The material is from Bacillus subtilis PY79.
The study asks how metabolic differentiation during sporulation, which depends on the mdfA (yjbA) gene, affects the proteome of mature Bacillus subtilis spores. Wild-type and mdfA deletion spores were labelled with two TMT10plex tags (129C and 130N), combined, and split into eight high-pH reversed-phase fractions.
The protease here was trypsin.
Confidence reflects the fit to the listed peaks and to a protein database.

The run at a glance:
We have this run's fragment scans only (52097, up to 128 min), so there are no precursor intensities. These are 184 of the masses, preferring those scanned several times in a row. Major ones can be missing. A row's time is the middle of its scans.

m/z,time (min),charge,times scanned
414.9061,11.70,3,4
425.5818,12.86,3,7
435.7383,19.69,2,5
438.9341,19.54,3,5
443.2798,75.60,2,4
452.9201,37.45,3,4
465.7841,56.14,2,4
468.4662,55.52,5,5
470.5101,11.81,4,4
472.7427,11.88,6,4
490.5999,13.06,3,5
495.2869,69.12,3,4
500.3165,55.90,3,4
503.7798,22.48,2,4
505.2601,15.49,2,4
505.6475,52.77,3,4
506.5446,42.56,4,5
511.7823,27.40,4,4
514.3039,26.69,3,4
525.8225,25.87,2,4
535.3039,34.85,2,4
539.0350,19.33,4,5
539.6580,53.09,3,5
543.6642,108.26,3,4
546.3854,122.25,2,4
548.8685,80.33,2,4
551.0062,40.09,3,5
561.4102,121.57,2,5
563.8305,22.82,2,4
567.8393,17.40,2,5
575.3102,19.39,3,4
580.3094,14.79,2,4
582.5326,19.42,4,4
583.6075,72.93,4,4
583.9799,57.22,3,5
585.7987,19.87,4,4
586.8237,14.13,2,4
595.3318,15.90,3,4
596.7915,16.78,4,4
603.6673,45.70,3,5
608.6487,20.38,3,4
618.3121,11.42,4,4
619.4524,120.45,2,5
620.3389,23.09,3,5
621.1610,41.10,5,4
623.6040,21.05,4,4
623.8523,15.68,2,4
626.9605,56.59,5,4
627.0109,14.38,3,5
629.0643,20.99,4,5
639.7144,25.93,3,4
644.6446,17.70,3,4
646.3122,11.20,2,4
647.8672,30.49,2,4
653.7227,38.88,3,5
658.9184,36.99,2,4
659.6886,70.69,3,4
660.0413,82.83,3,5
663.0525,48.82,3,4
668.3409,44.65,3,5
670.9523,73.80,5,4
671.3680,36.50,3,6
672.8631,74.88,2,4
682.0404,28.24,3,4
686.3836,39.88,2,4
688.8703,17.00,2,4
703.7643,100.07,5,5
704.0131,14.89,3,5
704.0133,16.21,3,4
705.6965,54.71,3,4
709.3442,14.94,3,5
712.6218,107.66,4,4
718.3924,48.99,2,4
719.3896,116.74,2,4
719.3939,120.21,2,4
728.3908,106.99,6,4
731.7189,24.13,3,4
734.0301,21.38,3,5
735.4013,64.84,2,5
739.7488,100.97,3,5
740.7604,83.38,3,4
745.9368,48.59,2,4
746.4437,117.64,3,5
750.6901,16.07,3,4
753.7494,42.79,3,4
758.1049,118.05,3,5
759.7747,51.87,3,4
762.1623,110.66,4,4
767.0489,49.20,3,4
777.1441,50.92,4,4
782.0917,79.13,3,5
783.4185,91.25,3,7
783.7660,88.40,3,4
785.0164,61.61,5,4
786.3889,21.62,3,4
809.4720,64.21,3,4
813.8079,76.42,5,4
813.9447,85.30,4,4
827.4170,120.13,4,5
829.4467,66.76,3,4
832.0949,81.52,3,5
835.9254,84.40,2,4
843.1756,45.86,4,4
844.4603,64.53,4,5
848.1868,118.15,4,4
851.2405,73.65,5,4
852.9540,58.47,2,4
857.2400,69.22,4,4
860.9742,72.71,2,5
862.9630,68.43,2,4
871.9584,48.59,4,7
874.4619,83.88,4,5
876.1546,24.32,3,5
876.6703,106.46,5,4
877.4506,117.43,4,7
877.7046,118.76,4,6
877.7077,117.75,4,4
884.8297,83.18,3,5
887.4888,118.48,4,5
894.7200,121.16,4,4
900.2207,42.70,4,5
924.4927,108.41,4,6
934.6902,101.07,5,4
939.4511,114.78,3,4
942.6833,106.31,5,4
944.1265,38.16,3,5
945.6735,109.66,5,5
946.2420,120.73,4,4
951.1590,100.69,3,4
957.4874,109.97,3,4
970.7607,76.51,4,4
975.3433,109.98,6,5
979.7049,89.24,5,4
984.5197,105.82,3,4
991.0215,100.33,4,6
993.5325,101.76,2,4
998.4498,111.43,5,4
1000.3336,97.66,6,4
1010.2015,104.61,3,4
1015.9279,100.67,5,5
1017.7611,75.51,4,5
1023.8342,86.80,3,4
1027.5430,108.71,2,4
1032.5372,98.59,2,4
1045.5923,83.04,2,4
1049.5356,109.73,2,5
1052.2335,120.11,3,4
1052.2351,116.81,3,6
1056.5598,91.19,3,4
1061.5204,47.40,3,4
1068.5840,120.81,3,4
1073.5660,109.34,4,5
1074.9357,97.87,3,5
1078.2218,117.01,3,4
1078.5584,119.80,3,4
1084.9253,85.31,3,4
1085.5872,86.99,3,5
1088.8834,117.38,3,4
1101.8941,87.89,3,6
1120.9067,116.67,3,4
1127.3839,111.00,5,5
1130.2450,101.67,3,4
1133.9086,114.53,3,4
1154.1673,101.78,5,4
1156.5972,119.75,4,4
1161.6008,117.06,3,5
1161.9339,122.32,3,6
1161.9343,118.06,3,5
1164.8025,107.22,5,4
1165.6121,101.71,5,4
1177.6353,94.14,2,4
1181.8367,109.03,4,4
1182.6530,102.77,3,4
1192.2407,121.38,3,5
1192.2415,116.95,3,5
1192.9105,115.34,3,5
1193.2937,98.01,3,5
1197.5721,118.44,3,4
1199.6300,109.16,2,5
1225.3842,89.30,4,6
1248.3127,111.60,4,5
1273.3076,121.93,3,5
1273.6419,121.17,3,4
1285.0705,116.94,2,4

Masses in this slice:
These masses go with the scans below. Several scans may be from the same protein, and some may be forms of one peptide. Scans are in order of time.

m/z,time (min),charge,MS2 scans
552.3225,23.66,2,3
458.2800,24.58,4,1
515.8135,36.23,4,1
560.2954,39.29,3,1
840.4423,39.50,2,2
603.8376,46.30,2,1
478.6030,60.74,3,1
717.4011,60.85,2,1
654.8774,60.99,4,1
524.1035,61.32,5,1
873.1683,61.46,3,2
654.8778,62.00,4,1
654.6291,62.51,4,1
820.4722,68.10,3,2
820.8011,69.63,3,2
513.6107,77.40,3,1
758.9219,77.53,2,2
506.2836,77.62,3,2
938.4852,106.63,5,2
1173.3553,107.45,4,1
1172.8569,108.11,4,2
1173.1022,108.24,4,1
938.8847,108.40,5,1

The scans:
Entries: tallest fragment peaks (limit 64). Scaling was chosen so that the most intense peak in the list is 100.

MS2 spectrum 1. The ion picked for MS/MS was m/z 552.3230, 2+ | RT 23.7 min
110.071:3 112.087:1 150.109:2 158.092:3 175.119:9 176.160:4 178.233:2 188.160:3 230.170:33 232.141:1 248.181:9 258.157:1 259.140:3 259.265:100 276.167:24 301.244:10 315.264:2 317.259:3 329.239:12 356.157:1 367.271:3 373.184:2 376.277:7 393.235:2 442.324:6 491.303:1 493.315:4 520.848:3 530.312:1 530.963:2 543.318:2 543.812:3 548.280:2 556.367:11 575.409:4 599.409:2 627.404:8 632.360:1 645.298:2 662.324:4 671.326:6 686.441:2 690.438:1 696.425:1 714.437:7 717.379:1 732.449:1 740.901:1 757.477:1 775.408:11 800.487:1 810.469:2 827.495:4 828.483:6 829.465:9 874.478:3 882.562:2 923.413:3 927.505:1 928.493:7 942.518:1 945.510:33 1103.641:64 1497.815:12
Assignments:
y(1) 175.119
y(2) 276.167
y(5) 548.280
y(6) 662.324
y(7) 775.408
b(1) 329.239
b(2) 442.324
b(3) 556.367
b(4) 627.404
b(5) 714.437
b(6) 828.483
y(1)-NH3 158.092
y(2)-H2O 258.157
y(2)-NH3 259.140
y(3)-NH3 373.184
y(6)-NH3 645.298
b(5)-H2O 696.425
b(6)-H2O 810.469
a(1) 301.244
a(4) 599.409
a(5) 686.441
a(6) 800.487
prec-H2O^2+ 543.318
prec-NH3^2+ 543.812
prec 1103.641
immonium R-NH3 112.087
intact tag 230.170
Leading candidate: (+229.16)-VINASNTR (prob. 99%)
From: Laccase (cotA, P07788)

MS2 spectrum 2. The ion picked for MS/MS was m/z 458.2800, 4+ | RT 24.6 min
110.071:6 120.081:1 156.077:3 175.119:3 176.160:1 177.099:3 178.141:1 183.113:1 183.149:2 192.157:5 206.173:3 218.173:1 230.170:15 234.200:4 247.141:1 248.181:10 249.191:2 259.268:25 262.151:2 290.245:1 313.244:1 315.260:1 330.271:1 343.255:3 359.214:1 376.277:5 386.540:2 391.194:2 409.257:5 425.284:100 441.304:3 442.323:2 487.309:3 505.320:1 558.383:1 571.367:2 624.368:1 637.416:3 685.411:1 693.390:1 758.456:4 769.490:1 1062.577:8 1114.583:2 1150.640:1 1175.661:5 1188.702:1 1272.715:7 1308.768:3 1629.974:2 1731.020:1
Assignments:
y(1) 175.119
y(2) 262.151
y(3) 391.194
y(7) 1062.577
y(8) 1175.661
y(9) 1272.715
y(10) 1629.974
y(11) 1731.020
b(3) 558.383
b(2)-H2O 183.113
intact tag 230.170
Leading candidate: VTK(+229.16)PLAQK(+229.16)DESR (prob. 90%)
From: Laccase (cotA, P07788)

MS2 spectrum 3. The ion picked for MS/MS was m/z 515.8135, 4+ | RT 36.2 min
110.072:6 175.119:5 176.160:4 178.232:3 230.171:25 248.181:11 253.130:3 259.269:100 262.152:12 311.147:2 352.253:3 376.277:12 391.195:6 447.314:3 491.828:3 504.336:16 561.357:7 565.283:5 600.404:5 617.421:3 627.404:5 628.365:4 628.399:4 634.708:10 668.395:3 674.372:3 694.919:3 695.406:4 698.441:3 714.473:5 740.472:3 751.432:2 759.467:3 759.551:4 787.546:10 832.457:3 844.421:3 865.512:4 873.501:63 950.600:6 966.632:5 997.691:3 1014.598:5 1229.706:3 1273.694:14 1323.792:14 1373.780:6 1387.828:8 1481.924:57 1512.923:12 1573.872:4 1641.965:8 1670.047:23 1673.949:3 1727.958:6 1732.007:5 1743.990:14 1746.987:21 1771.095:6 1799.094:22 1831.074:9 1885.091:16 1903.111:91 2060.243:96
Against scan 2, this peptide measures about 230.13 Da heavier. Shared peaks include scan 2's y(1), y(2) and y(3).
Assignments:
y(1) 175.119
y(2) 262.152
y(3) 391.195
y(9) 1273.694
y(11) 1732.007
b(3) 787.546
b(5) 997.691
b(9) 1670.047
b(10) 1799.094
a(3) 759.551
a(10) 1771.095
prec 2060.243
intact tag 230.171
Leading candidate: (+229.16)-VTK(+229.16)PLAQ(+0.98)K(+229.16)DESR (prob. 60%)
From: Laccase (cotA, P07788), if the peptide is right

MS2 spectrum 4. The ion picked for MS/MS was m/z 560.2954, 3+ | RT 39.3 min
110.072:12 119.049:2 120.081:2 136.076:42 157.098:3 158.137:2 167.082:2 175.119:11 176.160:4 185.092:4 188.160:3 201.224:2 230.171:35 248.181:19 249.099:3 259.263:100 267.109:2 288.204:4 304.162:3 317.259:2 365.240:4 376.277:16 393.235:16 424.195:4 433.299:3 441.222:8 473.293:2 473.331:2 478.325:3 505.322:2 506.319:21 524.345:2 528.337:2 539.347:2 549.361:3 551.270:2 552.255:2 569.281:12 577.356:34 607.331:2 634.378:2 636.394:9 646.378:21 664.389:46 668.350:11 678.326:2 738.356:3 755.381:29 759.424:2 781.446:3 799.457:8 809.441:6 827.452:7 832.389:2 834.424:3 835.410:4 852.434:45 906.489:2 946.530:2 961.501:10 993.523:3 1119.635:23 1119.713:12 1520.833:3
Assignments:
y(1) 175.119
y(2) 304.162
y(3) 441.222
y(4) 569.281
y(5) 668.350
y(6) 755.381
y(7) 852.434
b(1) 393.235
b(2) 506.319
b(3) 577.356
b(4) 664.389
b(5) 827.452
y(3)-NH3 424.195
y(4)-H2O 551.270
y(4)-NH3 552.255
y(6)-NH3 738.356
y(7)-H2O 834.424
y(7)-NH3 835.410
b(4)-H2O 646.378
b(5)-H2O 809.441
b(6)-H2O 906.489
b(7)-H2O 993.523
a(1) 365.240
a(2) 478.325
a(3) 549.361
a(4) 636.394
a(5) 799.457
int(PS-CO) 157.098
int(PS-H2O) 167.082
int(PS) 185.092
int(HE-H2O) 249.099
int(HE) 267.109
int(PSVQHE) 678.326
immonium H 110.072
immonium Y 136.076
intact tag 230.171
Leading candidate: (+229.16)-YLASYPSVQHER (prob. 99%)
From: Laccase (cotA, P07788)

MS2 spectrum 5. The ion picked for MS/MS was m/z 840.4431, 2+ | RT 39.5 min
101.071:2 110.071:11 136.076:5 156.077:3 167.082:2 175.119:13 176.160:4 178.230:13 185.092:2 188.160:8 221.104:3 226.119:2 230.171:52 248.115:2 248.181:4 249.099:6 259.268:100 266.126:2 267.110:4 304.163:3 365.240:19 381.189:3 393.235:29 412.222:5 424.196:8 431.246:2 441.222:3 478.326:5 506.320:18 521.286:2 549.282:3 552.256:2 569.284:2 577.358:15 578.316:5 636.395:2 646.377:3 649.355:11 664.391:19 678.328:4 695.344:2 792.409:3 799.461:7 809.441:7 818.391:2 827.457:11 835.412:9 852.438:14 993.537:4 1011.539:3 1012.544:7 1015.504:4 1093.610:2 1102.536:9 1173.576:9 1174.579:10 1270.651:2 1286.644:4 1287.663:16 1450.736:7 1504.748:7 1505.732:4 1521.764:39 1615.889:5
Assignments:
y(1) 175.119
y(2) 304.163
y(3) 441.222
y(4) 569.284
y(7) 852.438
y(8) 1015.504
y(9) 1102.536
y(10) 1173.576
y(11) 1286.644
b(1) 393.235
b(2) 506.320
b(3) 577.358
b(4) 664.391
b(5) 827.457
b(7) 1011.539
y(3)-NH3 424.196
y(4)-NH3 552.256
y(7)-NH3 835.412
b(4)-H2O 646.377
b(5)-H2O 809.441
b(7)-H2O 993.537
a(1) 365.240
a(2) 478.326
a(4) 636.395
a(5) 799.461
int(PS-H2O) 167.082
int(PS) 185.092
int(HE-H2O) 249.099
int(QH) 266.126
int(HE) 267.110
int(PSVQ) 412.222
int(PSVQH) 549.282
int(PSVQHE) 678.328
immonium Q 101.071
immonium H 110.071
immonium Y 136.076
intact tag 230.171
b(7) M+1 1012.544
y(10) M+1 1174.579
Leading candidate: (+229.16)-YLASYPSVQHER via the M+1 peak (prob. 99%)
From: Laccase (cotA, P07788)

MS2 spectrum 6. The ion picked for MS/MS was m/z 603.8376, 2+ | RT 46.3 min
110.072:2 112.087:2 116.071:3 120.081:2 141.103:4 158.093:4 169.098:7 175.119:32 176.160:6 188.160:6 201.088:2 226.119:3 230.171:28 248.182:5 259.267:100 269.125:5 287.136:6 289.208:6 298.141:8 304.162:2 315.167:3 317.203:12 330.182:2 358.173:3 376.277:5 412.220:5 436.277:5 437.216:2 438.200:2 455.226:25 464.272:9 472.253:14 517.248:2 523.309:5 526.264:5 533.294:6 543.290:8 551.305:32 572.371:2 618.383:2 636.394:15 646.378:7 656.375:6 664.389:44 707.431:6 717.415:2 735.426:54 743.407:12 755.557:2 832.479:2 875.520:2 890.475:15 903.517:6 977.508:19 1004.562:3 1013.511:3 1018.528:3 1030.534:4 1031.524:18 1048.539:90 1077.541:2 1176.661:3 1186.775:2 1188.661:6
Assignments:
y(1) 175.119
y(2) 304.162
y(4) 472.253
y(5) 543.290
y(6) 656.375
y(7) 743.407
y(8) 890.475
b(1) 317.203
b(2) 464.272
b(3) 551.305
b(4) 664.389
b(5) 735.426
b(6) 832.479
b(7) 903.517
y(1)-NH3 158.093
y(2)-NH3 287.136
y(3)-NH3 358.173
y(4)-NH3 455.226
y(5)-NH3 526.264
b(3)-H2O 533.294
b(4)-H2O 646.378
b(5)-H2O 717.415
a(1) 289.208
a(2) 436.277
a(3) 523.309
a(4) 636.394
a(5) 707.431
a(7) 875.520
int(AP-CO) 141.103
int(AP) 169.098
int(AE) 201.088
int(PAE) 298.141
immonium R-NH3 112.087
immonium F 120.081
intact tag 230.171
Leading candidate: (+229.16)-SFSLAPAER (prob. 50%); (+229.16)-SFSIAPAER (prob. 50%)
From: Laccase (cotA, P07788)

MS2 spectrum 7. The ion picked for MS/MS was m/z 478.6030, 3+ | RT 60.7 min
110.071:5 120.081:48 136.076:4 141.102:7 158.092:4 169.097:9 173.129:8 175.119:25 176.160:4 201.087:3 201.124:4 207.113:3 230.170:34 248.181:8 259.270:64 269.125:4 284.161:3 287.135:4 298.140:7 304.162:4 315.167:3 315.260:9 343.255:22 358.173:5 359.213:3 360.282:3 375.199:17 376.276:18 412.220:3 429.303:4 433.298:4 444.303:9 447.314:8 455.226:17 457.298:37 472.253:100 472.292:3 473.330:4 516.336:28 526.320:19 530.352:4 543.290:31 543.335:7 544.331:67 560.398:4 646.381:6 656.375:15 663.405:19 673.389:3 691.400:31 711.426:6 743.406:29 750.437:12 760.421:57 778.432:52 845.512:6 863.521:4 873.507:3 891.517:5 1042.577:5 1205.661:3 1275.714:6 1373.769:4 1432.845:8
Assignments:
y(1) 175.119
y(2) 304.162
y(3) 375.199
y(4) 472.253
y(5) 543.290
y(6) 656.375
y(7) 743.406
b(1) 343.255
b(2) 457.298
b(3) 544.331
b(4) 691.400
b(5) 778.432
b(6) 891.517
y(1)-NH3 158.092
y(2)-NH3 287.135
y(3)-NH3 358.173
y(4)-NH3 455.226
b(3)-H2O 526.320
b(4)-H2O 673.389
b(5)-H2O 760.421
b(6)-H2O 873.507
b(8)-NH3 1042.577
a(1) 315.260
a(2) 429.303
a(3) 516.336
a(4) 663.405
a(5) 750.437
a(6) 863.521
int(AP-CO) 141.102
int(AP) 169.097
int(SL-CO) 173.129
int(AE) 201.087
int(SL) 201.124
int(PAE) 298.140
immonium F 120.081
intact tag 230.170
Leading candidate: (+229.16)-LNSFSLAPAER (prob. 50%); (+229.16)-LNSFSIAPAER (prob. 50%)
From: Laccase (cotA, P07788)

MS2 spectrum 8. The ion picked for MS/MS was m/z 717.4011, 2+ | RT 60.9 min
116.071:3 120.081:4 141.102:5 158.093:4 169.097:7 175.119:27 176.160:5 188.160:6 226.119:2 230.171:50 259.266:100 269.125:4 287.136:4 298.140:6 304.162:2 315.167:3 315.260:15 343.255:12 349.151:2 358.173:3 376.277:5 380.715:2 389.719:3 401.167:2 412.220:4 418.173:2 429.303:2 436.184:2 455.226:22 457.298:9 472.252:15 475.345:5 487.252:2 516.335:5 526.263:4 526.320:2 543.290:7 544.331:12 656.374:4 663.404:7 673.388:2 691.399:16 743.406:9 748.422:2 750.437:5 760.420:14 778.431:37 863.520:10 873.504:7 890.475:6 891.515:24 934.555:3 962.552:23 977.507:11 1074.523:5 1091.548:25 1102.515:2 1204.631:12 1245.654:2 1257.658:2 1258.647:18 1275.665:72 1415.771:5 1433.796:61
Assignments:
y(1) 175.119
y(2) 304.162
y(4) 472.252
y(5) 543.290
y(6) 656.374
y(7) 743.406
y(8) 890.475
y(9) 977.507
y(10) 1091.548
b(1) 343.255
b(2) 457.298
b(3) 544.331
b(4) 691.399
b(5) 778.431
b(6) 891.515
b(7) 962.552
y(1)-NH3 158.093
y(2)-NH3 287.136
y(3)-NH3 358.173
y(4)-NH3 455.226
y(5)-NH3 526.263
y(10)-NH3 1074.523
b(3)-H2O 526.320
b(4)-H2O 673.388
b(5)-H2O 760.420
b(6)-H2O 873.504
a(1) 315.260
a(2) 429.303
a(3) 516.335
a(4) 663.404
a(5) 750.437
a(6) 863.520
a(7) 934.555
prec 1433.796
int(AP-CO) 141.102
int(AP) 169.097
int(PAE) 298.140
int(NSF) 349.151
int(NSFS) 436.184
immonium F 120.081
intact tag 230.171
Leading candidate: (+229.16)-LNSFSLAPAER (prob. 50%); (+229.16)-LNSFSIAPAER (prob. 50%)
From: Laccase (cotA, P07788)

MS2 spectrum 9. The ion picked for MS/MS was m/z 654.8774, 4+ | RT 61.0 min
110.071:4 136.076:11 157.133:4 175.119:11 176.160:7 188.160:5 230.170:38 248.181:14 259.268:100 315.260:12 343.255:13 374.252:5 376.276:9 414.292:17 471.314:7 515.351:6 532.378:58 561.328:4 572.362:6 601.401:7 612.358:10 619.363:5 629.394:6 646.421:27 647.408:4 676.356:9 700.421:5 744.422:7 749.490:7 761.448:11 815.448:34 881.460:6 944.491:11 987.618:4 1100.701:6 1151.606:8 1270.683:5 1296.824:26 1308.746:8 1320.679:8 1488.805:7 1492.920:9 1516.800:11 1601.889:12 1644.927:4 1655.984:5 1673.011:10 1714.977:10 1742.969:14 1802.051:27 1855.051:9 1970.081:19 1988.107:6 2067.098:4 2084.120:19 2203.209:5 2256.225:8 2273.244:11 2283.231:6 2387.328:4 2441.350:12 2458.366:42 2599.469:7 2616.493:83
Assignments:
y(1) 175.119
y(2) 532.378
y(3) 647.408
y(4) 761.448
y(6) 987.618
y(7) 1100.701
y(9) 1296.824
y(12) 1673.011
y(13) 1802.051
y(17) 2203.209
b(1) 343.255
b(2) 414.292
b(3) 471.314
b(4) 572.362
b(5) 700.421
b(6) 815.448
b(7) 944.491
b(10) 1320.679
b(12) 1516.800
b(14) 1742.969
b(16) 1970.081
y(2)-NH3 515.351
y(3)-H2O 629.394
y(4)-NH3 744.422
y(11)-NH3 1492.920
y(12)-NH3 1655.984
y(18)-H2O 2256.225
b(17)-H2O 2067.098
a(1) 315.260
a(12) 1488.805
a(14) 1714.977
prec^2+ 1308.746
prec 2616.493
immonium Y 136.076
intact tag 230.170
Leading candidate: (+229.16)-LAGTQDEYGRPVLLLNN(+0.98)K(+229.16)R (prob. 65%); (+229.16)-LAGTQDEYGRPVLLLN(+0.98)NK(+229.16)R (prob. 35%)
From: Laccase (cotA, P07788)

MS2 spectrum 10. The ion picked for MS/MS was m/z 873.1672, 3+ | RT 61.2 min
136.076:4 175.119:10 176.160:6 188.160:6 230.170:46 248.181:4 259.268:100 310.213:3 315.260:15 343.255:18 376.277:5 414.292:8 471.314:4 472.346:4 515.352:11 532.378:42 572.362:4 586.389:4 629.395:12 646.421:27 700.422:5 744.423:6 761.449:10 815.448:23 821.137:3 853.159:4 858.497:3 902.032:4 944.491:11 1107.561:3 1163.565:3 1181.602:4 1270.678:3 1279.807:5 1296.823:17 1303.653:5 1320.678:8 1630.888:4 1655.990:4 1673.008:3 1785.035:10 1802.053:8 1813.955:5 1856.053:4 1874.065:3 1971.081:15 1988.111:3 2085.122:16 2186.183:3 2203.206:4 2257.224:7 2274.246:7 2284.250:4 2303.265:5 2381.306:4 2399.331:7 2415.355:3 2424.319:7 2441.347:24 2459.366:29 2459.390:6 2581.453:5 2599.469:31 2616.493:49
Assignments:
y(1) 175.119
y(2) 532.378
y(3) 646.421
y(4) 761.449
y(9) 1296.823
y(12) 1673.008
y(13) 1802.053
y(17) 2203.206
y(18) 2274.246
b(1) 343.255
b(2) 414.292
b(3) 471.314
b(4) 572.362
b(5) 700.422
b(6) 815.448
b(7) 944.491
b(8) 1107.561
b(10) 1320.678
b(15) 1856.053
b(16) 1971.081
b(17) 2085.122
y(2)-NH3 515.352
y(3)-NH3 629.395
y(4)-NH3 744.423
y(9)-NH3 1279.807
y(12)-NH3 1655.990
y(13)-NH3 1785.035
y(17)-NH3 2186.183
y(18)-NH3 2257.224
b(10)-NH3 1303.653
a(1) 315.260
prec 2616.493
int(PVL) 310.213
immonium Y 136.076
intact tag 230.170
Leading candidate: (+229.16)-LAGTQDEYGRPVLLLN(+0.98)NK(+229.16)R via the M+1 peak (prob. 80%); (+229.16)-LAGTQDEYGRPVLLLNN(+0.98)K(+229.16)R via the M+1 peak (prob. 10%)
From: Laccase (cotA, P07788)

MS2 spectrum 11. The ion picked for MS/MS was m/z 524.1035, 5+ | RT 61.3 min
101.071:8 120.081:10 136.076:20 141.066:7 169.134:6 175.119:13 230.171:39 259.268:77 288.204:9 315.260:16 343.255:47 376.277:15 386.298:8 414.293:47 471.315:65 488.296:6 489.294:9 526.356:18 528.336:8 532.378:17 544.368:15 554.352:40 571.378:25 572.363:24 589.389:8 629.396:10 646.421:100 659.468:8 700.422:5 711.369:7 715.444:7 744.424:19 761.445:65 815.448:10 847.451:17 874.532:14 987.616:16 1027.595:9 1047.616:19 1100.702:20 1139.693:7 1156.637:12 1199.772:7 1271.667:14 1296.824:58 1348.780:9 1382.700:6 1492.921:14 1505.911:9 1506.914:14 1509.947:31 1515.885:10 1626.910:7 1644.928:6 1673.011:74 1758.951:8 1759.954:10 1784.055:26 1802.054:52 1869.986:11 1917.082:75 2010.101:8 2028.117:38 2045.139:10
Assignments:
y(1) 175.119
y(2) 532.378
y(3) 646.421
y(4) 761.445
y(5) 874.532
y(6) 987.616
y(7) 1100.702
y(8) 1199.772
y(9) 1296.824
y(11) 1509.947
y(12) 1673.011
y(13) 1802.054
y(14) 1917.082
y(15) 2045.139
b(1) 343.255
b(2) 414.293
b(3) 471.315
b(4) 572.363
b(5) 700.422
b(6) 815.448
y(3)-NH3 629.396
y(4)-NH3 744.424
y(11)-NH3 1492.921
y(13)-H2O 1784.055
y(15)-NH3 2028.117
b(4)-H2O 554.352
a(1) 315.260
a(2) 386.298
a(4) 544.368
immonium Q 101.071
immonium Y 136.076
intact tag 230.171
Leading candidate: (+229.16)-LAGTQDEYGRPVLLLN(+0.98)NK(+229.16)R (prob. 98%)
From: Laccase (cotA, P07788)

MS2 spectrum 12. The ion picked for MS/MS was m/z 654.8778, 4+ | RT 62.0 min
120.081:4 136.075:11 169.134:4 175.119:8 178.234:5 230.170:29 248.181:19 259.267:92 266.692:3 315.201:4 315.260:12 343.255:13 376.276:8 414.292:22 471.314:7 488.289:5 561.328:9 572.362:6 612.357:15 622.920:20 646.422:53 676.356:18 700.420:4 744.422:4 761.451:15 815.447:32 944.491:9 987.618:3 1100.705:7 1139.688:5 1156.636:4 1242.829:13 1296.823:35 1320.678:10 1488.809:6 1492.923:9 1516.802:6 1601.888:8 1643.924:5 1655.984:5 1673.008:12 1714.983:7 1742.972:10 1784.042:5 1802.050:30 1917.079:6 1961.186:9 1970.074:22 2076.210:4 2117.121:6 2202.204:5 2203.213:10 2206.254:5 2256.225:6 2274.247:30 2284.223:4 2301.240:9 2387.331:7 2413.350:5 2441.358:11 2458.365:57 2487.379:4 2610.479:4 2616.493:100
The same neutral mass as scan 11, at another charge. The peaks in common include scan 11's y(3), y(4), y(6), y(7), y(9), y(12), y(13) and y(14).
Assignments:
y(1) 175.119
y(2)^2+ 266.692
y(3) 646.422
y(4) 761.451
y(6) 987.618
y(7) 1100.705
y(9) 1296.823
y(12) 1673.008
y(13) 1802.050
y(14) 1917.079
y(17) 2203.213
y(18) 2274.247
b(1) 343.255
b(2) 414.292
b(3) 471.314
b(4) 572.362
b(5) 700.420
b(6) 815.447
b(7) 944.491
b(10) 1320.678
b(12) 1516.802
b(14) 1742.972
y(3)-NH3^2+ 315.201
y(4)-NH3 744.422
y(11)-NH3 1492.923
y(12)-NH3 1655.984
y(13)-H2O 1784.042
y(18)-H2O 2256.225
a(1) 315.260
a(12) 1488.809
a(14) 1714.983
prec 2616.493
immonium Y 136.075
intact tag 230.170
Leading candidate: (+229.16)-LAGTQDEYGRPVLLLN(+0.98)NK(+229.16)R (prob. 95%)
From: Laccase (cotA, P07788)

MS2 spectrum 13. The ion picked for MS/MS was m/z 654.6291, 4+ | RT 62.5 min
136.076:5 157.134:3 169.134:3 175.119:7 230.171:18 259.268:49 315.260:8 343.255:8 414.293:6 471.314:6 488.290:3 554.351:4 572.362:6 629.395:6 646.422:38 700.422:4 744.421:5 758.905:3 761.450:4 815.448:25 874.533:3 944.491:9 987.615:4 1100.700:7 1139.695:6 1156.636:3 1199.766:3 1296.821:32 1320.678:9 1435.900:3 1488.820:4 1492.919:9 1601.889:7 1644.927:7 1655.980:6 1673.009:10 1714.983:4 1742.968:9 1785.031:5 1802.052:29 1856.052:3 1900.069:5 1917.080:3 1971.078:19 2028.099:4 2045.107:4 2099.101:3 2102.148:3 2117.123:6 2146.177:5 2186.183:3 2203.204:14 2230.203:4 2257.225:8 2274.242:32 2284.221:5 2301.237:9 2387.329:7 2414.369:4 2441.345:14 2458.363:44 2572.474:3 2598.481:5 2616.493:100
Against scan 11, the neutral mass is about 0.99 Da lighter. Recurring here: that scan's b(1), b(2), b(3), b(4), b(5), b(6), y(1) and y(3).
Assignments:
y(1) 175.119
y(3) 646.422
b(1) 343.255
b(2) 414.293
b(3) 471.314
b(4) 572.362
b(5) 700.422
b(6) 815.448
b(7) 944.491
b(10) 1320.678
b(12)^2+ 758.905
b(14) 1742.968
b(15) 1856.052
y(3)-NH3 629.395
b(4)-H2O 554.351
a(1) 315.260
a(14) 1714.983
immonium Y 136.076
intact tag 230.171
Leading candidate: (+229.16)-LAGTQDEYGRPVLLLNNK(+229.16)R (prob. 99%)
From: Laccase (cotA, P07788)

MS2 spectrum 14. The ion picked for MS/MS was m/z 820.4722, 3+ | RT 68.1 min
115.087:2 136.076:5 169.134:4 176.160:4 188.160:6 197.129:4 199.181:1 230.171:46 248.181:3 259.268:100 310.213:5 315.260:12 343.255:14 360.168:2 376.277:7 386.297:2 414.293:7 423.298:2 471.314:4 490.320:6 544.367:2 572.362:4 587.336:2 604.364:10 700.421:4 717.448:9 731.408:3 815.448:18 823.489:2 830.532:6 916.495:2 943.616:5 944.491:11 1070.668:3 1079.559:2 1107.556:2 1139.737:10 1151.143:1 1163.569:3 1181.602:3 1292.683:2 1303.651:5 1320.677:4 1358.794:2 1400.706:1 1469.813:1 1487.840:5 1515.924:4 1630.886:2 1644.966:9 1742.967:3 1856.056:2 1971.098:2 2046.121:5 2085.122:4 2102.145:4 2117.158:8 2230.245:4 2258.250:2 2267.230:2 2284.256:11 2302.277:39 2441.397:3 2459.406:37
Compared with scan 13, this peptide measures about 156.09 Da lighter. Recurring here: that scan's b(3), b(4), b(5), b(6), b(7), b(10), b(14) and b(15). Moved by the same mass: scan 13's y(3) to 490.320 (y(2) here).
Assignments:
y(1) 376.277
y(2) 490.320
y(3) 604.364
y(4) 717.448
y(5) 830.532
y(6) 943.616
y(8) 1139.737
y(11) 1515.924
y(12) 1644.966
y(16) 2046.121
y(17) 2117.158
b(1) 343.255
b(2) 414.293
b(3) 471.314
b(4) 572.362
b(5) 700.421
b(6) 815.448
b(7) 944.491
b(8) 1107.556
b(10) 1320.677
b(14) 1742.967
b(15) 1856.056
y(3)-NH3 587.336
y(15)-H2O 1971.098
b(10)-NH3 1303.651
b(11)-NH3 1400.706
a(1) 315.260
a(2) 386.297
a(4) 544.367
a(7) 916.495
a(8) 1079.559
a(10) 1292.683
prec 2459.406
int(PVL) 310.213
int(PVLL) 423.298
immonium Y 136.076
intact tag 230.171
Leading candidate: (+229.16)-LAGTQDEYGRPVLLLNNK(+229.16) (prob. 99%)
From: Laccase (cotA, P07788)

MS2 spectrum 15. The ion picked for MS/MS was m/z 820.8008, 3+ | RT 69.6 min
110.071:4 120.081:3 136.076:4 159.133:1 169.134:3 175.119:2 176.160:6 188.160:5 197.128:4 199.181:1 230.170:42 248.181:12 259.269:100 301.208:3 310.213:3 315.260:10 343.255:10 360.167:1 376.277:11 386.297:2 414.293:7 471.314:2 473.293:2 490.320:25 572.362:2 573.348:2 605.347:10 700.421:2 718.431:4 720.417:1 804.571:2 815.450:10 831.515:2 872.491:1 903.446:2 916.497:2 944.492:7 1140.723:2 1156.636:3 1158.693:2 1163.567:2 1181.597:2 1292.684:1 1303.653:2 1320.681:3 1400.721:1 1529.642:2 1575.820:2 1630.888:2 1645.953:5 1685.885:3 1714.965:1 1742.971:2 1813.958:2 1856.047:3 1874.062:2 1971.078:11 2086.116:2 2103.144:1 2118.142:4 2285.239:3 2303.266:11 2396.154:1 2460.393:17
Compared with scan 14, this peptide measures about 0.99 Da heavier. Recurring here: that scan's b(5), b(6), b(7), b(10), b(14), b(15), y(1) and y(2). Shifted by that mass: scan 14's y(3) to 605.347, y(4) to 718.431, y(5) to 831.515, y(8) to 1140.723, y(12) to 1645.953.
Assignments:
y(1) 376.277
y(2) 490.320
y(3) 605.347
y(4) 718.431
y(5) 831.515
y(8) 1140.723
y(12) 1645.953
y(17) 2118.142
b(1) 343.255
b(2) 414.293
b(3) 471.314
b(4) 572.362
b(5) 700.421
b(6) 815.450
b(7) 944.492
b(10) 1320.681
b(14) 1742.971
b(15) 1856.047
b(16) 1971.078
y(2)-NH3 473.293
b(10)-NH3 1303.653
a(1) 315.260
a(2) 386.297
a(7) 916.497
a(10) 1292.684
a(14) 1714.965
prec 2460.393
int(PVL) 310.213
immonium Y 136.076
intact tag 230.170
Leading candidate: (+229.16)-LAGTQDEYGRPVLLLN(+0.98)NK(+229.16) (prob. 99%)
From: Laccase (cotA, P07788)

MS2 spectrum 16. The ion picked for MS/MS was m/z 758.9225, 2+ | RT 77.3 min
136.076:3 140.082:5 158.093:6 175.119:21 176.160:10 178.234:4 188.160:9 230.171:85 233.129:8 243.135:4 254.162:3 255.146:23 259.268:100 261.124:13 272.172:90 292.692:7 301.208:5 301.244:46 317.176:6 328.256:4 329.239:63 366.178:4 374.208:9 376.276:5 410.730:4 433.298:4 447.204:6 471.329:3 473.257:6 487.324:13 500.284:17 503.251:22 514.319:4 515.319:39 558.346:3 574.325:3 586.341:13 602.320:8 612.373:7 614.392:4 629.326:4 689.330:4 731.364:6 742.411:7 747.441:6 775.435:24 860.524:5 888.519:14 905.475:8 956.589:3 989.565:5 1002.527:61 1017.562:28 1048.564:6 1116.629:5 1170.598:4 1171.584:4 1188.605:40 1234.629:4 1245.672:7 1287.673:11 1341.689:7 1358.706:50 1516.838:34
Assignments:
y(1) 175.119
y(2) 272.172
y(4) 500.284
y(5) 629.326
y(6) 742.411
y(7) 905.475
y(8) 1002.527
y(9) 1188.605
b(1) 329.239
b(2) 515.319
b(3) 612.373
b(4) 775.435
b(5) 888.519
b(6) 1017.562
b(7) 1116.629
b(8) 1245.672
y(1)-NH3 158.093
y(2)-H2O 254.162
y(2)-NH3 255.146
y(9)-H2O 1170.598
y(9)-NH3 1171.584
a(1) 301.244
a(2) 487.324
a(4) 747.441
a(5) 860.524
a(6) 989.565
prec 1516.838
int(PY-CO) 233.129
int(LE) 243.135
int(PY) 261.124
int(PYL) 374.208
int(WPY) 447.204
int(PYLE) 503.251
int(PYLEV) 602.320
int(PYLEVE) 731.364
immonium Y 136.076
intact tag 230.171
Leading candidate: (+229.16)-VWPYLEVEPR (prob. 99%)
From: Laccase (cotA, P07788)

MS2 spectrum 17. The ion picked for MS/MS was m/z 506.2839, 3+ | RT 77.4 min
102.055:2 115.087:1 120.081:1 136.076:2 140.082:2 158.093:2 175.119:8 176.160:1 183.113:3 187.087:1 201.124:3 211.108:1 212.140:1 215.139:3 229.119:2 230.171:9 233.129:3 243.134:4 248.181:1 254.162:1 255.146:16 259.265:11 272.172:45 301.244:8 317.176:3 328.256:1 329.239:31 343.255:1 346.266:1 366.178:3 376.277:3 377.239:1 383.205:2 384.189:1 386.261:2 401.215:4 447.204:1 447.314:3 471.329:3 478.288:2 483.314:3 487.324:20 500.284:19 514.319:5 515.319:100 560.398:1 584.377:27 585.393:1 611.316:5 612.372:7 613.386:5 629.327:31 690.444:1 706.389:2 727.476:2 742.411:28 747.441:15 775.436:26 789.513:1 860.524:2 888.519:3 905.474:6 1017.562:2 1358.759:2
Same neutral mass as scan 16, at another charge and at about the same time. Recurring here: that scan's b(5), b(6), y(1), y(2), y(4), y(5), y(6) and y(7).
Assignments:
y(1) 175.119
y(2) 272.172
y(3) 401.215
y(4) 500.284
y(5) 629.327
y(6) 742.411
y(7) 905.474
b(1) 329.239
b(2) 515.319
b(3) 612.372
b(4) 775.436
b(5) 888.519
b(6) 1017.562
y(1)-NH3 158.093
y(2)-H2O 254.162
y(2)-NH3 255.146
y(3)-H2O 383.205
y(3)-NH3 384.189
y(5)-H2O 611.316
a(1) 301.244
a(2) 487.324
a(3) 584.377
a(4) 747.441
a(5) 860.524
int(EV-CO) 201.124
int(EV-H2O) 211.108
int(LE-CO) 215.139
int(EV) 229.119
int(LE) 243.134
int(WPY) 447.204
immonium E 102.055
immonium Y 136.076
intact tag 230.171
Leading candidate: (+229.16)-VWPYLEVEPR (prob. 99%)
From: Laccase (cotA, P07788)

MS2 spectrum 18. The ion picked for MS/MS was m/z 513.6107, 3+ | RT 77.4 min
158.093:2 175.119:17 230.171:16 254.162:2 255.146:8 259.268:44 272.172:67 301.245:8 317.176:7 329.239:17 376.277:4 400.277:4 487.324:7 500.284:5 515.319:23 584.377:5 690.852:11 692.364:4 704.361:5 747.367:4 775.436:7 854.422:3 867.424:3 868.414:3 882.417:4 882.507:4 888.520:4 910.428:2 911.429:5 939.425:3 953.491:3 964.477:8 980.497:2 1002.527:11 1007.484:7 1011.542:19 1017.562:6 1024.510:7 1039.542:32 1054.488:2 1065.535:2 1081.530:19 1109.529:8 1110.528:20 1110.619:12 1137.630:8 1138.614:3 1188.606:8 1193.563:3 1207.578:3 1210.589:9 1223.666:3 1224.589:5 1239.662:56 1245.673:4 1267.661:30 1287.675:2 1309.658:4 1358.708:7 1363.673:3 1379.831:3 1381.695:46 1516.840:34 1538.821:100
Relative to scan 16, this peptide measures about 21.98 Da heavier. Shared peaks include that scan's b(1), b(2), b(4), b(5), y(1), y(2) and y(4). Moved by the same mass: scan 16's b(6) to 1039.542, b(7) to 1138.614, b(8) to 1267.661, y(8) to 1024.510, y(9) to 1210.589.
Assignments:
y(1) 175.119
y(2) 272.172
y(4) 500.284
y(8) 1024.510
y(9) 1210.589
b(1) 329.239
b(2) 515.319
b(4) 775.436
b(5) 888.520
b(6) 1039.542
b(7) 1138.614
b(8) 1267.661
y(1)-NH3 158.093
y(2)-H2O 254.162
y(2)-NH3 255.146
y(6)-NH3 747.367
y(7)-NH3 910.428
y(8)-NH3 1007.484
y(9)-NH3 1193.563
a(1) 301.245
a(2) 487.324
a(3) 584.377
a(7) 1110.619
a(8) 1239.662
prec 1538.821
intact tag 230.171
Leading candidate: (+229.16)-VWPYLEVEPR + a sodium ion in place of a proton (+21.982 Da) (site open) (prob. 90%)
From: Laccase (cotA, P07788)

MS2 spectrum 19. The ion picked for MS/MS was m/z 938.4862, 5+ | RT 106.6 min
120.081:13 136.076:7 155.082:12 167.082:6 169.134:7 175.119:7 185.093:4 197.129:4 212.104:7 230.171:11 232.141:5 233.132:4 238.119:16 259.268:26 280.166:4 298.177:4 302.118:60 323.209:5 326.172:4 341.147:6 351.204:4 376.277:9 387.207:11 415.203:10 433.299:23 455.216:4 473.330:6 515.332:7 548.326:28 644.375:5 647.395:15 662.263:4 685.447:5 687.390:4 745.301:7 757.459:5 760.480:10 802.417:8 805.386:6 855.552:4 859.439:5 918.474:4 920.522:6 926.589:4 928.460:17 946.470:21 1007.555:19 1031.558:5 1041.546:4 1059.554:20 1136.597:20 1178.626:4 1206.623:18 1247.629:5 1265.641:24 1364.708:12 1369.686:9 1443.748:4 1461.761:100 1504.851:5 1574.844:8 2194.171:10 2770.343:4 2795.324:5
Assignments:
y(1) 376.277
y(2) 433.299
y(3) 548.326
y(4) 647.395
y(5) 760.480
b(4) 687.390
b(5) 802.417
b(6) 859.439
b(7) 946.470
b(8) 1059.554
b(9) 1206.623
b(10) 1369.686
y(17)-H2O^2+ 1007.555
b(7)-H2O 928.460
b(8)-H2O 1041.546
a(7) 918.474
a(8) 1031.558
a(9) 1178.626
int(PSL-H2O) 280.166
int(PSL) 298.177
int(PEN) 341.147
int(PAFC(+57.02)GE) 662.263
immonium F 120.081
immonium Y 136.076
intact tag 230.171
Leading candidate: (+229.16)-TINEDGSLFYPSAPENPSPSLPNPSIVPAFC(+57.02)GETILVN(+0.98)GK(+229.16) (prob. 90%)
From: Laccase (cotA, P07788)

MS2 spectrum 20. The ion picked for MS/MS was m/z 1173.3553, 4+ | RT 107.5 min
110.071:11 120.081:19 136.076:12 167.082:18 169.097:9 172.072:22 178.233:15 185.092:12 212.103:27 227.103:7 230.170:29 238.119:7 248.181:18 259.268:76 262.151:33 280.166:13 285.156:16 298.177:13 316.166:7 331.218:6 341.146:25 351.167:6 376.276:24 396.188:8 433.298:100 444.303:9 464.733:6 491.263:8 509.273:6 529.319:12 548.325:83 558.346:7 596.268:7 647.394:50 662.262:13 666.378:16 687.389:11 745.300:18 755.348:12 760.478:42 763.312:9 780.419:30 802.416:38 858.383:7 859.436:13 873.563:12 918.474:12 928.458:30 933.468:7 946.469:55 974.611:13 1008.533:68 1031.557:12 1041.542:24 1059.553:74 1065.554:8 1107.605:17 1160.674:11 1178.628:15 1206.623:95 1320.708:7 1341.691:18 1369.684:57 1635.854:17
Assignments:
y(1) 376.276
y(2) 433.298
y(3) 548.325
y(4) 647.394
y(5) 760.478
y(6) 873.563
y(7) 974.611
y(9) 1160.674
y(10) 1320.708
y(13) 1635.854
b(1) 331.218
b(2) 444.303
b(3) 558.346
b(4) 687.389
b(5) 802.416
b(6) 859.436
b(7) 946.469
b(8) 1059.553
b(9) 1206.623
b(10) 1369.684
b(7)-H2O 928.458
b(8)-H2O 1041.542
a(7) 918.474
a(8) 1031.557
a(9) 1178.628
a(10) 1341.691
int(PS-H2O) 167.082
int(AP) 169.097
int(PS) 185.092
int(NP) 212.103
int(PE) 227.103
int(PSL-H2O) 280.166
int(PSL) 298.177
int(PAF) 316.166
int(PEN) 341.146
int(NPSP) 396.188
int(PSLPN) 509.273
int(PSAPEN) 596.268
int(PAFC(+57.02)GE) 662.262
immonium F 120.081
immonium Y 136.076
intact tag 230.170
Leading candidate: (+229.16)-TINEDGSLFYPSAPENPSPSLPNPSIVPAFC(+57.02)GETILVN(+0.98)GK(+229.16) via the M+2 peak (prob. 90%)
From: Laccase (cotA, P07788)

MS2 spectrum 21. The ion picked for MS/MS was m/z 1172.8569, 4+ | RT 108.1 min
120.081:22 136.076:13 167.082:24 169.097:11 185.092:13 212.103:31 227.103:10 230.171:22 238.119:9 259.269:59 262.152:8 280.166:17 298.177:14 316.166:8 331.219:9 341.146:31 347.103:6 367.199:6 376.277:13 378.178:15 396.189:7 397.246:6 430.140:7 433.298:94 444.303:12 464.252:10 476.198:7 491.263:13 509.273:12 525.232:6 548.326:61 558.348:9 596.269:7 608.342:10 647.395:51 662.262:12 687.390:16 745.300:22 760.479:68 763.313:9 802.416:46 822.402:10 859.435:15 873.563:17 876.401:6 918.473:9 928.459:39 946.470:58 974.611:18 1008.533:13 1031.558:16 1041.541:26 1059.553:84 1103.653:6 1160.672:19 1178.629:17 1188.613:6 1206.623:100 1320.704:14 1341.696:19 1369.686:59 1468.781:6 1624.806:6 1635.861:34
Same neutral mass as scan 19, in a different charge state, but 2 min later. Shared peaks include that scan's b(8), b(9), b(10), y(1), y(2), y(3), y(4) and y(5).
Assignments:
y(1) 376.277
y(2) 433.298
y(3) 548.326
y(4) 647.395
y(5) 760.479
y(6) 873.563
y(7) 974.611
y(8) 1103.653
y(9) 1160.672
y(10) 1320.704
y(13) 1635.861
b(1) 331.219
b(2) 444.303
b(3) 558.348
b(4) 687.390
b(5) 802.416
b(6) 859.435
b(7) 946.470
b(8) 1059.553
b(9) 1206.623
b(10) 1369.686
b(13) 1624.806
b(7)-H2O 928.459
b(8)-H2O 1041.541
b(9)-H2O 1188.613
a(7) 918.473
a(8) 1031.558
a(9) 1178.629
a(10) 1341.696
int(PS-H2O) 167.082
int(AP) 169.097
int(PS) 185.092
int(NP) 212.103
int(PE) 227.103
int(PSL-H2O) 280.166
int(PSL) 298.177
int(PAF) 316.166
int(PEN) 341.146
int(C(+57.02)GE) 347.103
int(NPSP) 396.189
int(PSIV) 397.246
int(PAFC(+57.02)) 476.198
int(PSLPN) 509.273
int(PENPS) 525.232
int(PSAPEN) 596.269
int(PNPSIV) 608.342
int(PAFC(+57.02)GE) 662.262
immonium F 120.081
immonium Y 136.076
intact tag 230.171
Leading candidate: (+229.16)-TINEDGSLFYPSAPENPSPSLPNPSIVPAFC(+57.02)GETILVN(+0.98)GK(+229.16) (prob. 99%)
From: Laccase (cotA, P07788)

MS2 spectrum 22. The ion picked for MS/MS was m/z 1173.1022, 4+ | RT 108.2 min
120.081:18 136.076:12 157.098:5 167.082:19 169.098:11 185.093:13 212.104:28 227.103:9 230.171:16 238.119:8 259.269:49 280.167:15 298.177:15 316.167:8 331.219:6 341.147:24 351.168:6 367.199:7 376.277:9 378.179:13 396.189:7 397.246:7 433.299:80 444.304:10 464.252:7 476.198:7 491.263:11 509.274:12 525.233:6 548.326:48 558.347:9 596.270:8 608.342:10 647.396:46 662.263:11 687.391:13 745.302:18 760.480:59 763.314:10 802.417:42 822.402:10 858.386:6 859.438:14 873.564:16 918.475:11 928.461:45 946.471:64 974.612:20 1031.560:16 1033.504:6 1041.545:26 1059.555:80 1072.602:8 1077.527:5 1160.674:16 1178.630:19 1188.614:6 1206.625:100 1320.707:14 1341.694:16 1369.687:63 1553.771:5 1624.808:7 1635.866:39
Assignments:
y(1) 376.277
y(2) 433.299
y(3) 548.326
y(4) 647.396
y(5) 760.480
y(6) 873.564
y(7) 974.612
y(9) 1160.674
y(10) 1320.707
y(13) 1635.866
b(1) 331.219
b(2) 444.304
b(3) 558.347
b(4) 687.391
b(5) 802.417
b(6) 859.438
b(7) 946.471
b(8) 1059.555
b(9) 1206.625
b(10) 1369.687
b(12) 1553.771
b(13) 1624.808
b(7)-H2O 928.461
b(8)-H2O 1041.545
b(9)-H2O 1188.614
a(7) 918.475
a(8) 1031.560
a(9) 1178.630
a(10) 1341.694
int(PS-CO) 157.098
int(PS-H2O) 167.082
int(AP) 169.098
int(PS) 185.093
int(NP) 212.104
int(PE) 227.103
int(PSL-H2O) 280.167
int(PSL) 298.177
int(PAF) 316.167
int(PEN) 341.147
int(NPSP) 396.189
int(PSIV) 397.246
int(PAFC(+57.02)) 476.198
int(PSLPN) 509.274
int(PENPS) 525.233
int(PSAPEN) 596.270
int(PNPSIV) 608.342
int(PAFC(+57.02)GE) 662.263
immonium F 120.081
immonium Y 136.076
intact tag 230.171
Leading candidate: (+229.16)-TINEDGSLFYPSAPENPSPSLPNPSIVPAFC(+57.02)GETILVN(+0.98)GK(+229.16) via the M+1 peak (prob. 70%); (+229.16)-TINEDGSLFYPSAPEN(+0.98)PSPSLPNPSIVPAFC(+57.02)GETILVN(+0.98)GK(+229.16) (prob. 10%); (+229.16)-TINEDGSLFYPSAPENPSPSLPN(+0.98)PSIVPAFC(+57.02)GETILVN(+0.98)GK(+229.16) (prob. 5%)
From: Laccase (cotA, P07788)

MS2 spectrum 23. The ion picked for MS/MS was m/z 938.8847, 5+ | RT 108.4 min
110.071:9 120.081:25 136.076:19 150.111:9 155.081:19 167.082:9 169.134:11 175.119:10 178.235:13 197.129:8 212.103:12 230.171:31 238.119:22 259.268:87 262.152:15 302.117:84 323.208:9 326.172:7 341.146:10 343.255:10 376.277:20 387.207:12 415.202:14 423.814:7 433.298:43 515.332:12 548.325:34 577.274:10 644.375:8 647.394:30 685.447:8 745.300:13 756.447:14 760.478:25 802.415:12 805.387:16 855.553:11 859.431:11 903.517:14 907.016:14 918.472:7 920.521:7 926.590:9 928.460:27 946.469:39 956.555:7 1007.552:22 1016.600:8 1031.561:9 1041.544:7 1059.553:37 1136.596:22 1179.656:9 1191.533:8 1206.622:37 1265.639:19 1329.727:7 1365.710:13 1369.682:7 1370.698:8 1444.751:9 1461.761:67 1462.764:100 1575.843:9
Assignments:
y(1) 376.277
y(2) 433.298
y(3) 548.325
y(4) 647.394
y(5) 760.478
b(5) 802.415
b(6) 859.431
b(7) 946.469
b(8) 1059.553
b(9) 1206.622
b(10) 1369.682
y(17)-H2O^2+ 1007.552
b(7)-H2O 928.460
b(8)-H2O 1041.544
a(7) 918.472
a(8) 1031.561
int(PEN) 341.146
immonium F 120.081
immonium Y 136.076
intact tag 230.171
Leading candidate: (+229.16)-TINEDGSLFYPSAPENPSPSLPNPSIVPAFC(+57.02)GETILVN(+0.98)GK(+229.16) via the M+2 peak (prob. 90%)
From: Laccase (cotA, P07788)

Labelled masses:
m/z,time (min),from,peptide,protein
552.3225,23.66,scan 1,(+229.16)-VINASNTR,cotA
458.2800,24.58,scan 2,VTK(+229.16)PLAQK(+229.16)DESR,cotA
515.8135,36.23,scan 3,(+229.16)-VTK(+229.16)PLAQ(+0.98)K(+229.16)DESR (uncertain),"cotA, if the peptide is right"
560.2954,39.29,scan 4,(+229.16)-YLASYPSVQHER,cotA
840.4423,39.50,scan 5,(+229.16)-YLASYPSVQHER via the M+1 peak,cotA
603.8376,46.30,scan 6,(+229.16)-SFSLAPAER (I or L uncertain),cotA
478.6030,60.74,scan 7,(+229.16)-LNSFSLAPAER (I or L uncertain),cotA
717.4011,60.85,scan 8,(+229.16)-LNSFSLAPAER (I or L uncertain),cotA
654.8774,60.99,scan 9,(+229.16)-LAGTQDEYGRPVLLLNN(+0.98)K(+229.16)R (site uncertain),cotA
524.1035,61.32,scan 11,(+229.16)-LAGTQDEYGRPVLLLN(+0.98)NK(+229.16)R,cotA
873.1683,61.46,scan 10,(+229.16)-LAGTQDEYGRPVLLLN(+0.98)NK(+229.16)R via the M+1 peak (uncertain),cotA
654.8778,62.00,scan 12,(+229.16)-LAGTQDEYGRPVLLLN(+0.98)NK(+229.16)R,cotA
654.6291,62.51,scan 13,(+229.16)-LAGTQDEYGRPVLLLNNK(+229.16)R,cotA
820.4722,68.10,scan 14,(+229.16)-LAGTQDEYGRPVLLLNNK(+229.16),cotA
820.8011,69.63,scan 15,(+229.16)-LAGTQDEYGRPVLLLN(+0.98)NK(+229.16),cotA
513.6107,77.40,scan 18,"(+229.16)-VWPYLEVEPR, carrying a sodium ion in place of a proton (+21.982 Da) at an undetermined site",cotA
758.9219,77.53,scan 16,(+229.16)-VWPYLEVEPR,cotA
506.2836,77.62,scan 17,(+229.16)-VWPYLEVEPR,cotA
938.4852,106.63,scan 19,(+229.16)-TINEDGSLFYPSAPENPSPSLPNPSIVPAFC(+57.02)GETILVN(+0.98)GK(+229.16),cotA
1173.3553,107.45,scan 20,(+229.16)-TINEDGSLFYPSAPENPSPSLPNPSIVPAFC(+57.02)GETILVN(+0.98)GK(+229.16) via the M+2 peak,cotA
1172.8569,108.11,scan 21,(+229.16)-TINEDGSLFYPSAPENPSPSLPNPSIVPAFC(+57.02)GETILVN(+0.98)GK(+229.16),cotA
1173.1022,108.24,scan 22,(+229.16)-TINEDGSLFYPSAPENPSPSLPNPSIVPAFC(+57.02)GETILVN(+0.98)GK(+229.16) via the M+1 peak (modification uncertain),cotA
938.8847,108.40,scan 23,(+229.16)-TINEDGSLFYPSAPENPSPSLPNPSIVPAFC(+57.02)GETILVN(+0.98)GK(+229.16) via the M+2 peak,cotA

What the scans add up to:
- Scans 1, 2, 4, 5, 6, 7, 8, 9, 10, 11, 12, 13, 14, 15, 16, 17, 18, 19, 20, 21, 22 and 23: 9 peptides of Laccase (cotA, P07788). These scans cover residues 199-248, 254-261, 289-299, 339-350, 354-365 and 374-392 of its 513 residues. Scan 3 may belong here too.